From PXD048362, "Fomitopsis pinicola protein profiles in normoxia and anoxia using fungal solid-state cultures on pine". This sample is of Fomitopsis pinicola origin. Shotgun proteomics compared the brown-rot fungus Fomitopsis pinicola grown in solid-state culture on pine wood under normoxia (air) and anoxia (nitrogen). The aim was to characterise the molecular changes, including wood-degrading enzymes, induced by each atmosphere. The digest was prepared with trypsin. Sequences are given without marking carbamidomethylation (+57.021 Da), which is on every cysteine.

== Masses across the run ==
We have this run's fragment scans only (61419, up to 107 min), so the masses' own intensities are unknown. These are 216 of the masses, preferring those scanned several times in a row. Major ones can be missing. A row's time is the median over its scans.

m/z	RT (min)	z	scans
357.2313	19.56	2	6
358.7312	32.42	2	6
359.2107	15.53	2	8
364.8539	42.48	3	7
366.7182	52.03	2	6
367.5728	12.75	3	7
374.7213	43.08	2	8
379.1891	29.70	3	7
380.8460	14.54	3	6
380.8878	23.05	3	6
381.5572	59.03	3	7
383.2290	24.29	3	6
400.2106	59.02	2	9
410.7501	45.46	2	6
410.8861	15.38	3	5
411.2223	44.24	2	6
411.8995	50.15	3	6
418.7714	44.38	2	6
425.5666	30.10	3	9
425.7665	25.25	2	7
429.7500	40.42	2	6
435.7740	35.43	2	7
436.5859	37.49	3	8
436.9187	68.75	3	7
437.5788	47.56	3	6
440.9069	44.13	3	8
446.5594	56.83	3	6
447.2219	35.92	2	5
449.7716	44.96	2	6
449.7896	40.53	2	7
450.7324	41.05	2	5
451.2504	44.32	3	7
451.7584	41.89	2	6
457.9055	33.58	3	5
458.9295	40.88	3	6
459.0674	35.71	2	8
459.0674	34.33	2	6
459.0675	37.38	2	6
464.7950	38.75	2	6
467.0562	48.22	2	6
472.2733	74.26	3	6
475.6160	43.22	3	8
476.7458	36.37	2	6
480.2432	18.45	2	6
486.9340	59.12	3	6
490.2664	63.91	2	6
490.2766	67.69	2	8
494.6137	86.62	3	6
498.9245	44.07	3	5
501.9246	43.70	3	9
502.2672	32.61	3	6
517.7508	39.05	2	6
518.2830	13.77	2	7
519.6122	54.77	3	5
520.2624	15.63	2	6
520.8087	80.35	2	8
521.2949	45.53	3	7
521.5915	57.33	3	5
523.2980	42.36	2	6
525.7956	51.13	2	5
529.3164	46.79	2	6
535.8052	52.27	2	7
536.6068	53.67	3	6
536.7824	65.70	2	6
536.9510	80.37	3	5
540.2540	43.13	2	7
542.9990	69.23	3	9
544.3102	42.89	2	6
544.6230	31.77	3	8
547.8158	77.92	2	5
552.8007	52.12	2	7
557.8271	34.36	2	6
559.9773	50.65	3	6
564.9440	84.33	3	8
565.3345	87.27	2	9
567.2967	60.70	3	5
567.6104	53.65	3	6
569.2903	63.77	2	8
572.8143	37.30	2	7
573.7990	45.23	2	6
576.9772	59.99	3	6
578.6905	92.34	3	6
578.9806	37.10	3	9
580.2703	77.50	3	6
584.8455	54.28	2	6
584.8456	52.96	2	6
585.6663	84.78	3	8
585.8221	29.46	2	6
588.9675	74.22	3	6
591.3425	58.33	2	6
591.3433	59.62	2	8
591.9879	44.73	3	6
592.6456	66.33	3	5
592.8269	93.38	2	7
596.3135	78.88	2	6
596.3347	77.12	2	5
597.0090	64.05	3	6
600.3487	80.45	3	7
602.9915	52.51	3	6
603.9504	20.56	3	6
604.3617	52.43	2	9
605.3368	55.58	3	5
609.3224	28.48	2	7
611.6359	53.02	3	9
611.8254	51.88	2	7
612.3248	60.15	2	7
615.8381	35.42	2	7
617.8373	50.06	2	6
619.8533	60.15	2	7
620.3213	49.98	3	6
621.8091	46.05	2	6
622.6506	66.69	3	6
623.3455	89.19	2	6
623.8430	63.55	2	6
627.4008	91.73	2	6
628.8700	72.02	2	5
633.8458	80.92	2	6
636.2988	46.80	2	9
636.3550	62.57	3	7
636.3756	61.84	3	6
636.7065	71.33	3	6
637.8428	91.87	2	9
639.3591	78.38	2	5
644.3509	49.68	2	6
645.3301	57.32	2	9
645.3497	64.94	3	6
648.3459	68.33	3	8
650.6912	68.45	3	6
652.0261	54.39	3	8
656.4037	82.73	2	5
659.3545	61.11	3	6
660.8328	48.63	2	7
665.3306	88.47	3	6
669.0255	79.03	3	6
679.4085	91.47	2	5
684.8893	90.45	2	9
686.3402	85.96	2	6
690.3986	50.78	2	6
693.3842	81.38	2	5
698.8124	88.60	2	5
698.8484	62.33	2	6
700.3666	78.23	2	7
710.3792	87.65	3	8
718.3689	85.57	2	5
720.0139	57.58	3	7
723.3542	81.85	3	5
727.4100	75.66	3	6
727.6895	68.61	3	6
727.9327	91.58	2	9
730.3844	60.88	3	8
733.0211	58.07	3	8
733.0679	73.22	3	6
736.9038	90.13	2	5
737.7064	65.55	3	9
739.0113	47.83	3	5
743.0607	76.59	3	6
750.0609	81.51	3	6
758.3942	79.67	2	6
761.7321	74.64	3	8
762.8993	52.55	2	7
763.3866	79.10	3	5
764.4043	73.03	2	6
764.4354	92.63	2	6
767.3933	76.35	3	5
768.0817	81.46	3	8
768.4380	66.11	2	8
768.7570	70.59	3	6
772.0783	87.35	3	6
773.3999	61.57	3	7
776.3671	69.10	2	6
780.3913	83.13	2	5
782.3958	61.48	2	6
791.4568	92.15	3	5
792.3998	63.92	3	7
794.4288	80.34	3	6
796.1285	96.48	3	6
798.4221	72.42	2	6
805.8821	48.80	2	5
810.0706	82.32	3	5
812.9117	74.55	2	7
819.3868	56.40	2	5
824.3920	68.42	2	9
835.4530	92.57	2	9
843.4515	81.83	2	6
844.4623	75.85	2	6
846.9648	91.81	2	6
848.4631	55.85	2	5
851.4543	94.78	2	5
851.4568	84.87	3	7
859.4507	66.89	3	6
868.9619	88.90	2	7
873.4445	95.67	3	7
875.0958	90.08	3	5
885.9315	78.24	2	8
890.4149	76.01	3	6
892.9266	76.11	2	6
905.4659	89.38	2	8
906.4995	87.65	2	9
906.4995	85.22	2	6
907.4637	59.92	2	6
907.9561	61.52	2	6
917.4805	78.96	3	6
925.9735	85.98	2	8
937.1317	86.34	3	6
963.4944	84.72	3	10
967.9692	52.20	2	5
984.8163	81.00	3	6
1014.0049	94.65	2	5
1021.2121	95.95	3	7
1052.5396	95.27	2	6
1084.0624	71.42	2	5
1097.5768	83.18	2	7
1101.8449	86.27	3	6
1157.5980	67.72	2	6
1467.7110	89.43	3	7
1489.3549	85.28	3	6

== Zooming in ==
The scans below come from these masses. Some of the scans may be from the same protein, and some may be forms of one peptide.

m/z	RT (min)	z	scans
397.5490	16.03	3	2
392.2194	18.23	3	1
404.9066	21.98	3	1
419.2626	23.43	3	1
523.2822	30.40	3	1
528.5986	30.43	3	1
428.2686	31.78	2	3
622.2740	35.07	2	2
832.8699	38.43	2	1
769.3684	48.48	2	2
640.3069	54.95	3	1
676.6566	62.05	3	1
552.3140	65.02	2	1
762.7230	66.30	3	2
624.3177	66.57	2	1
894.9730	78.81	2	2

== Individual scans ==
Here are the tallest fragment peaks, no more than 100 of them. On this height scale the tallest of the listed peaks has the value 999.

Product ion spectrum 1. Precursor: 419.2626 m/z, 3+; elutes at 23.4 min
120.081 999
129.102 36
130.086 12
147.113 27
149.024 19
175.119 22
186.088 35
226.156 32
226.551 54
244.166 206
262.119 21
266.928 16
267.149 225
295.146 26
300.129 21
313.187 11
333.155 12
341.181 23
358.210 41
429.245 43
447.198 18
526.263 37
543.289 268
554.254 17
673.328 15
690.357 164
Sequences that fit: not identified

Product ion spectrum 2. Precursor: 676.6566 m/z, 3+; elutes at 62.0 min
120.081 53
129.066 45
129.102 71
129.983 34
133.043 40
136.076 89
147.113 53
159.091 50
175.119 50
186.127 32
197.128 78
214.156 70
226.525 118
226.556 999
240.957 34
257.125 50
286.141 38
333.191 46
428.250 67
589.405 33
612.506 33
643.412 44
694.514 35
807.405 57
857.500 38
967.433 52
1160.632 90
Sequences that fit:
  QQGKPYEMVDGDIAYWK 90%
Peak assignments: 129.102 = y1-H2O, 136.076 = imm(Y), 147.113 = y1, 159.091 = imm(W), 257.125 = b2, 333.191 = y2, 967.433 = y8

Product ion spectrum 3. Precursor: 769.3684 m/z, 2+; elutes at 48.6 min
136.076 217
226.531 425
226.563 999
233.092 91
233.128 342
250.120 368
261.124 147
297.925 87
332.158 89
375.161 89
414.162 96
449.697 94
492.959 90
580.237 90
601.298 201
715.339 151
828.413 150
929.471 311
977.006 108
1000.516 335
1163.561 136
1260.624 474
Sequences that fit:
  NYPYATINPEEAR 99%
Peak assignments: 136.076 = imm(Y), 233.128 = int. YP-CO, 250.120 = a2, 261.124 = int. YP, 375.161 = b3, 601.298 = y5, 715.339 = y6, 828.413 = y7, 929.471 = y8, 1000.516 = y9, 1163.561 = y10, 1260.624 = y11

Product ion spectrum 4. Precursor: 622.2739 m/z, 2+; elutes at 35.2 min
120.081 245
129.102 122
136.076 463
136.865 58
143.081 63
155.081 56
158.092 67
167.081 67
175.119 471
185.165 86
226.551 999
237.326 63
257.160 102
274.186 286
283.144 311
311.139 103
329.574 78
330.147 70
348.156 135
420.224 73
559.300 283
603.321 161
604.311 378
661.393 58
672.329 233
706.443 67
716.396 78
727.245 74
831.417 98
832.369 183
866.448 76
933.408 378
Sequences that fit:
  YFTCGPDEVR 99%
Peak assignments: 120.081 = imm(F), 136.076 = imm(Y), 155.081 = int. GP, 158.092 = y1-NH3, 175.119 = y1, 257.160 = y2-NH3, 274.186 = y2, 283.144 = a2, 311.139 = b2, 672.329 = y6, 832.369 = y7, 933.408 = y8

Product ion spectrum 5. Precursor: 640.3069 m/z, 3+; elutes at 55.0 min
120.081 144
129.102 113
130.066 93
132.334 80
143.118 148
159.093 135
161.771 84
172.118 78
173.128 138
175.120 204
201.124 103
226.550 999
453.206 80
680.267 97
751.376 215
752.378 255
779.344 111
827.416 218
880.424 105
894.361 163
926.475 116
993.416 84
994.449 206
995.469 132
Sequences that fit:
  RLEGQWGVVDVEDCTR 90%
Peak assignments: 159.093 = imm(W), 175.120 = y1, 680.267 = y5, 752.378 = b6-H2O, 779.344 = y6, 827.416 = b7, 894.361 = y7, 926.475 = b8, 993.416 = y8

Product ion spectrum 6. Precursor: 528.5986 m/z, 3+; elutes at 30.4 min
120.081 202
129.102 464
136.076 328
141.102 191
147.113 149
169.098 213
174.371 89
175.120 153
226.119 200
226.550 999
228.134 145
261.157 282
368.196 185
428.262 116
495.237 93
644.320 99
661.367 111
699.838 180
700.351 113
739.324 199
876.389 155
Sequences that fit:
  APQAAGVIHSDFENK 99%
Peak assignments: 120.081 = imm(F), 129.102 = y1-H2O, 141.102 = a2, 147.113 = y1, 169.098 = b2, 226.119 = int. PQ, 228.134 = int. AGV, 261.157 = y2, 368.196 = b4, 495.237 = y8++, 644.320 = y12++, 699.838 = y13-NH3++, 739.324 = y6, 876.389 = y7

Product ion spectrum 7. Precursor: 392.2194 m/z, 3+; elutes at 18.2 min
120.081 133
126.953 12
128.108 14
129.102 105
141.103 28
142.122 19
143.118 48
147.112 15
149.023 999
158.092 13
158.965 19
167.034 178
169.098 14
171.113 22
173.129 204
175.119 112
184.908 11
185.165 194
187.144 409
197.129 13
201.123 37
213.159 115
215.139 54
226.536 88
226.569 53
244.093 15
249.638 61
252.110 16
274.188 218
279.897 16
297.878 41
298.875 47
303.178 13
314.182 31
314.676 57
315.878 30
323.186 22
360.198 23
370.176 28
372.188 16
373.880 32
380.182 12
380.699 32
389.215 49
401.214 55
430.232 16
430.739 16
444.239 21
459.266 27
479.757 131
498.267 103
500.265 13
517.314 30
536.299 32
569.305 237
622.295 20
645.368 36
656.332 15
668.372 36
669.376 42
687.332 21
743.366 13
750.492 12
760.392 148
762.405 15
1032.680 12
Sequences that fit:
  TLTVDQKDVR 99%
Peak assignments: 158.092 = y1-NH3, 175.119 = y1, 187.144 = a2, 197.129 = b2-H2O, 215.139 = b2, 274.188 = y2, 314.182 = y5-H2O++, 314.676 = y5-NH3++, 323.186 = y5++, 372.188 = y3-NH3, 380.699 = y6++, 389.215 = y3, 430.232 = y7++, 517.314 = y4, 645.368 = y5, 743.366 = y6-NH3, 760.392 = y6

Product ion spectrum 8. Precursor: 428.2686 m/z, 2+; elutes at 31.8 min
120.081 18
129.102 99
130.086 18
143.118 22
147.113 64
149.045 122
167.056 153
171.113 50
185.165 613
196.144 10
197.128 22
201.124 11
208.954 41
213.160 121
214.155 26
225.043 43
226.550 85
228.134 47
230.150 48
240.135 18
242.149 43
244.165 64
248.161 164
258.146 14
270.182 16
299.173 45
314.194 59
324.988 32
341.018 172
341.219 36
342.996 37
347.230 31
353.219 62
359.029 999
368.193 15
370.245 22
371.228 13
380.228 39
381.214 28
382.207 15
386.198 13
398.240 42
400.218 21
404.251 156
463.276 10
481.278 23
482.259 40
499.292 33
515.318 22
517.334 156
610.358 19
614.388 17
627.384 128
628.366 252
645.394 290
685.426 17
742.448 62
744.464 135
Sequences that fit:
  IGAVSALPK 90%
Peak assignments: 129.102 = y1-H2O, 130.086 = y1-NH3, 143.118 = a2, 147.113 = y1, 171.113 = b2, 214.155 = a3, 242.149 = b3, 244.165 = y2, 341.219 = b4, 481.278 = b6-H2O, 499.292 = b6, 515.318 = y5, 614.388 = y6, 685.426 = y7, 742.448 = y8

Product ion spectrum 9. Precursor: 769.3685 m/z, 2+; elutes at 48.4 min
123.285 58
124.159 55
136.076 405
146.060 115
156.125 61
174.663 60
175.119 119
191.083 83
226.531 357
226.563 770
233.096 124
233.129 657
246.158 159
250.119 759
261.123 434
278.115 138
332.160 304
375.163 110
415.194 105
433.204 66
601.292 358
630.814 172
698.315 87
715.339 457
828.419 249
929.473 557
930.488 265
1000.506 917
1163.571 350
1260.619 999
Same precursor as scan 3 and at about the same time. Shared peaks include scan 3's b3, y5, y6, y7, y8, y9, y10 and y11.
Sequences that fit:
  NYPYATINPEEAR 99%
Peak assignments: 136.076 = imm(Y), 175.119 = y1, 233.129 = int. YP-CO, 246.158 = y2, 250.119 = a2, 261.123 = int. YP, 278.115 = b2, 332.160 = int. PYA, 375.163 = b3, 601.292 = y5, 630.814 = y11++, 698.315 = y6-NH3, 715.339 = y6, 828.419 = y7, 929.473 = y8, 1000.506 = y9, 1163.571 = y10, 1260.619 = y11

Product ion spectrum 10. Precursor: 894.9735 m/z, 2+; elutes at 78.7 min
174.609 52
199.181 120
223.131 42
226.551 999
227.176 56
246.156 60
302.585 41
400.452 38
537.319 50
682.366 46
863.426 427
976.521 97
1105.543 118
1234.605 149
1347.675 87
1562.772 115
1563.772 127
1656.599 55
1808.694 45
Sequences that fit:
  LIGGTLEEIPEVYEAR 90%
Peak assignments: 199.181 = a2, 227.176 = b2, 246.156 = y2, 863.426 = y7, 976.521 = y8, 1105.543 = y9, 1234.605 = y10, 1347.675 = y11, 1562.772 = y14, 1563.772 = y14 M+1

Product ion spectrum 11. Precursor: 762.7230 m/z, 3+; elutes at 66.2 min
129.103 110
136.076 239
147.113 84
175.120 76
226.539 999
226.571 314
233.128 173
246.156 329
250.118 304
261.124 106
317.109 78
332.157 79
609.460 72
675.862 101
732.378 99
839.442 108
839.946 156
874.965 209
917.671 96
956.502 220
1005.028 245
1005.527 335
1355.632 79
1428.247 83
Compared with scan 9, this peptide measures about 748.42 Da heavier. The peaks in common include scan 9's y1 and y2. Moved by the same mass, divided by the ion's charge: scan 9's y11++ to 1005.028 (y18++ here).
Sequences that fit:
  NYPYATINPEEARIPVPDAR 90%
Peak assignments: 136.076 = imm(Y), 175.120 = y1, 246.156 = y2, 250.118 = a2, 732.378 = y13++, 839.442 = y15++, 839.946 = y15++ M+1, 874.965 = y16++, 956.502 = y17++, 1005.028 = y18++, 1005.527 = y18++ M+1

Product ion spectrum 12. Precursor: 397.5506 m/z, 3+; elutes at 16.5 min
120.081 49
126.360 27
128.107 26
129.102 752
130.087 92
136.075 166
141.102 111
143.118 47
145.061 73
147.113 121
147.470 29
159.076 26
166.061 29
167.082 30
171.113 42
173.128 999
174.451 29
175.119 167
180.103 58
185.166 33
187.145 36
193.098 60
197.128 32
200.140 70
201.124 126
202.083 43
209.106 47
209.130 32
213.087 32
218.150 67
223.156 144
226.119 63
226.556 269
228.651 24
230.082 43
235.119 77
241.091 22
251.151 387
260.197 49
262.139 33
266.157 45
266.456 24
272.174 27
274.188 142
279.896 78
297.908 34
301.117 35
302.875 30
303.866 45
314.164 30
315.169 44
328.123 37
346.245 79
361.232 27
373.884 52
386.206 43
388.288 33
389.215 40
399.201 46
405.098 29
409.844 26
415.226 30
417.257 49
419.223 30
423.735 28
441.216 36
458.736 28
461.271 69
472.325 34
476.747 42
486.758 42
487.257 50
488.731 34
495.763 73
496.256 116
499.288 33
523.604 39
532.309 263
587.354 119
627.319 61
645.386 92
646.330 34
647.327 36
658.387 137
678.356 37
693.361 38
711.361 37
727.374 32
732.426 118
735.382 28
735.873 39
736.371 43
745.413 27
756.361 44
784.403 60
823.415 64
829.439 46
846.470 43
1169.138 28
Sequences that fit:
  SLGSNSLADKAK 99%
Peak assignments: 129.102 = y1-H2O, 130.087 = y1-NH3, 147.113 = y1, 173.128 = a2, 200.140 = y2-H2O, 201.124 = b2, 218.150 = y2, 346.245 = y3, 386.206 = int. NSLA, 415.226 = y8-NH3++, 423.735 = y8++, 441.216 = b5-H2O, 458.736 = y9-NH3++, 461.271 = y4, 486.758 = y10-H2O++, 487.257 = b10++, 495.763 = y10++, 532.309 = y5, 645.386 = y6, 732.426 = y7, 829.439 = y8-NH3, 846.470 = y8

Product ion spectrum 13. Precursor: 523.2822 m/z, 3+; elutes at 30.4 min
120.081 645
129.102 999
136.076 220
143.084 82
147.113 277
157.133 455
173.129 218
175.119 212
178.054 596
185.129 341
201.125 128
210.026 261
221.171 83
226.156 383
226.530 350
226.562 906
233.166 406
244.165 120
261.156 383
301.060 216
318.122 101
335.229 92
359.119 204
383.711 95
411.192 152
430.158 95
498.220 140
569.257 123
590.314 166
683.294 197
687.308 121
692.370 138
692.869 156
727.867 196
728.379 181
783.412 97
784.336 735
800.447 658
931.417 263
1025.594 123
Sequences that fit:
  IAAGDDPKPITLDNK 99%
Peak assignments: 129.102 = y1-H2O, 147.113 = y1, 157.133 = a2, 185.129 = b2, 261.156 = y2, 359.119 = int. AGDD, 590.314 = y5, 692.370 = y13++, 692.869 = y13++ M+1, 727.867 = y14++, 783.412 = y7-NH3, 800.447 = y7, 1025.594 = y9

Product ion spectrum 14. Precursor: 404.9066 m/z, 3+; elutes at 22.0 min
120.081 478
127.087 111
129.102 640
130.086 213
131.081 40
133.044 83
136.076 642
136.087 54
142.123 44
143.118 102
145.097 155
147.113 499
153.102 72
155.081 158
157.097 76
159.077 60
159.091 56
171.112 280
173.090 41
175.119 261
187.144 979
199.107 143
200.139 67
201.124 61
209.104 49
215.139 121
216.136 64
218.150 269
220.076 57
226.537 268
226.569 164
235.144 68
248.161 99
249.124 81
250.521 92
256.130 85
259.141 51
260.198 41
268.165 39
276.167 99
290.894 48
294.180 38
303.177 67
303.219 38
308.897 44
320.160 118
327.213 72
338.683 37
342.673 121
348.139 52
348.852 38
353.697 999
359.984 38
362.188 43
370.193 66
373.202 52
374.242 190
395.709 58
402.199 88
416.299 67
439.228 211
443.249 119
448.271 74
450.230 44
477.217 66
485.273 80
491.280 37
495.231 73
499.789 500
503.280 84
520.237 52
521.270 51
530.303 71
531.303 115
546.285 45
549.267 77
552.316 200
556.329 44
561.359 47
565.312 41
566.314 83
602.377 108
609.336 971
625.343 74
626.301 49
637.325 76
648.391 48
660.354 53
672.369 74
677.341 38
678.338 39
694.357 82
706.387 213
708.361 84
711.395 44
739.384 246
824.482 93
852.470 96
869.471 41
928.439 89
Sequences that fit:
  TLLGRPSNNLK 99%
Peak assignments: 129.102 = y1-H2O, 130.086 = y1-NH3, 147.113 = y1, 187.144 = a2, 215.139 = b2, 260.198 = y2, 327.213 = int. LGR, 374.242 = y3, 443.249 = y8++, 491.280 = y9-NH3++, 499.789 = y9++, 556.329 = y10++, 672.369 = y6
Probably mixed in: TPGLYTR/2 at m/z 404.22, with 175.119 = y1, 199.107 = b2, 256.130 = b3, 276.167 = y2, 439.228 = y3, 552.316 = y4, 609.336 = y5, 706.387 = y6

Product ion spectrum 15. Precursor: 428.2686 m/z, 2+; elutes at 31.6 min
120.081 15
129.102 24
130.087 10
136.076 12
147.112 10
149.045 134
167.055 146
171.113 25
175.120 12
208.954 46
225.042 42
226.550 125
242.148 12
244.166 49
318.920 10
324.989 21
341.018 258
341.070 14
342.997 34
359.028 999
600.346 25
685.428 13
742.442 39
Same precursor as scan 8 and at about the same time. Shared peaks include that scan's b2, b3, y1, y2, y7 and y8.
Sequences that fit:
  IGAVSALPK 90%
Peak assignments: 129.102 = y1-H2O, 130.087 = y1-NH3, 147.112 = y1, 171.113 = b2, 242.148 = b3, 244.166 = y2, 685.428 = y7, 742.442 = y8

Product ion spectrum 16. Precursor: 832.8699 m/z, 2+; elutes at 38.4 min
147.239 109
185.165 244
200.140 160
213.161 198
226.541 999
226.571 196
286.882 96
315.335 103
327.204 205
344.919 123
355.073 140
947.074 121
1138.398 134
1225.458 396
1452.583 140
Sequences that fit:
  LVNLSDEECAEEEK 90%
Peak assignments: 185.165 = a2, 213.161 = b2, 327.204 = b3, 1225.458 = y10, 1452.583 = y12

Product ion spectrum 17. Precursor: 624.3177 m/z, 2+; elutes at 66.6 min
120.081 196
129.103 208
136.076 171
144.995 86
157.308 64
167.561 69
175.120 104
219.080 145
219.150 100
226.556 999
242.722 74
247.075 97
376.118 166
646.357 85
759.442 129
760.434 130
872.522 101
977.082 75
Sequences that fit:
  DMEIIQTELR 99%
Peak assignments: 175.120 = y1, 219.080 = a2, 247.075 = b2, 376.118 = b3, 646.357 = y5, 759.442 = y6, 872.522 = y7

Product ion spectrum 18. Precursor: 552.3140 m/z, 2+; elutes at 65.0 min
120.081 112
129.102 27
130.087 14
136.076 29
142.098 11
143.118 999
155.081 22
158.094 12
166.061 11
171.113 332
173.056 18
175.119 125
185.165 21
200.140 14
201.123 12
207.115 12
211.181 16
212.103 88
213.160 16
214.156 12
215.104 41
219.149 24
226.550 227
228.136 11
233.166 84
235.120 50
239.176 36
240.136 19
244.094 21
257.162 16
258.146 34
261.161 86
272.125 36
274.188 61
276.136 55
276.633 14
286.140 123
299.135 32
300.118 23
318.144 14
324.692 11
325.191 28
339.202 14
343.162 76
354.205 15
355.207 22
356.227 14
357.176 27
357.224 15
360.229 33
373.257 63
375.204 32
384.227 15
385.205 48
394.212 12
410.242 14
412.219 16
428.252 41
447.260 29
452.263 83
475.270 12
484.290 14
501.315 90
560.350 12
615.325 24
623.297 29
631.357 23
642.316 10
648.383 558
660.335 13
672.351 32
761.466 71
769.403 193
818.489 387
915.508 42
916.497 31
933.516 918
Sequences that fit:
  AVDGIFQVVR 99%
Peak assignments: 120.081 = imm(F), 143.118 = a2, 158.094 = y1-NH3, 171.113 = b2, 173.056 = int. DG, 175.119 = y1, 200.140 = int. QV-CO, 215.104 = int. VD, 228.136 = int. QV, 257.162 = y2-NH3, 258.146 = a3, 272.125 = int. VDG, 274.188 = y2, 276.136 = int. FQ, 286.140 = b3, 324.692 = y5++, 343.162 = b4, 356.227 = y3-NH3, 373.257 = y3, 375.204 = int. FQV, 385.205 = int. VDGI, 484.290 = y4-NH3, 501.315 = y4, 631.357 = y5-NH3, 648.383 = y5, 761.466 = y6, 818.489 = y7, 915.508 = y8-H2O, 916.497 = y8-NH3, 933.516 = y8
Probably mixed in: IFVISPNIPGYPHAK/3 at m/z 551.64, with 261.161 = b2, 355.207 = y3, 360.229 = b3, 452.263 = y4, 615.325 = y5, 672.351 = y6, 769.403 = y7

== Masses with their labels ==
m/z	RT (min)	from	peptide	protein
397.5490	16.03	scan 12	SLGSNSLADKAK	Obg-like ATPase 1 (S8F4X4)
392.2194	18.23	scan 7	TLTVDQKDVR	Obg-like ATPase 1 (S8F4X4)
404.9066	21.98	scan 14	TLLGRPSNNLK	Obg-like ATPase 1 (S8F4X4)
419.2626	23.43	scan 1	unknown	-
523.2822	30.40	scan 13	IAAGDDPKPITLDNK	Peptidase S9 prolyl oligopeptidase catalytic domain-containing protein (S8F3J7)
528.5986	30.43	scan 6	APQAAGVIHSDFENK	Obg-like ATPase 1 (S8F4X4)
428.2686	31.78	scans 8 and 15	IGAVSALPK	Obg-like ATPase 1 (S8F4X4)
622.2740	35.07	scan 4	YFTCGPDEVR	Obg-like ATPase 1 (S8F4X4)
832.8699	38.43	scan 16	LVNLSDEECAEEEK	Obg-like ATPase 1 (S8F4X4)
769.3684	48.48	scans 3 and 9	NYPYATINPEEAR	Obg-like ATPase 1 (S8F4X4)
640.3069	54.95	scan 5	RLEGQWGVVDVEDCTR	Peptidase S9 prolyl oligopeptidase catalytic domain-containing protein (S8F3J7)
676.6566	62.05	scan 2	QQGKPYEMVDGDIAYWK	Obg-like ATPase 1 (S8F4X4)
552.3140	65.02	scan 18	AVDGIFQVVR	Obg-like ATPase 1 (S8F4X4)
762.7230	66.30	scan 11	NYPYATINPEEARIPVPDAR	Obg-like ATPase 1 (S8F4X4)
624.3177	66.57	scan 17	DMEIIQTELR	Obg-like ATPase 1 (S8F4X4)
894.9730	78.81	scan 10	LIGGTLEEIPEVYEAR	Peptidase S9 prolyl oligopeptidase catalytic domain-containing protein (S8F3J7)

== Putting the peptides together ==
- Scans 2, 3, 4, 6, 7, 8, 9, 11, 12, 14, 15, 16, 17 and 18: 12 peptides of Obg-like ATPase 1 (FOMPIDRAFT_1167253, S8F4X4, Fomitopsis schrenkii). These scans cover residues 13-23, 51-70, 116-125, 144-153, 173-184, 197-206, 275-288, 290-298, 312-321, 331-345 and 374-390 of its 393 residues.
- Scans 5, 10 and 13: 3 peptides of Peptidase S9 prolyl oligopeptidase catalytic domain-containing protein (FOMPIDRAFT_1038194, S8F3J7, Fomitopsis schrenkii). These scans cover residues 108-122, 477-492 and 563-578 of its 660 residues.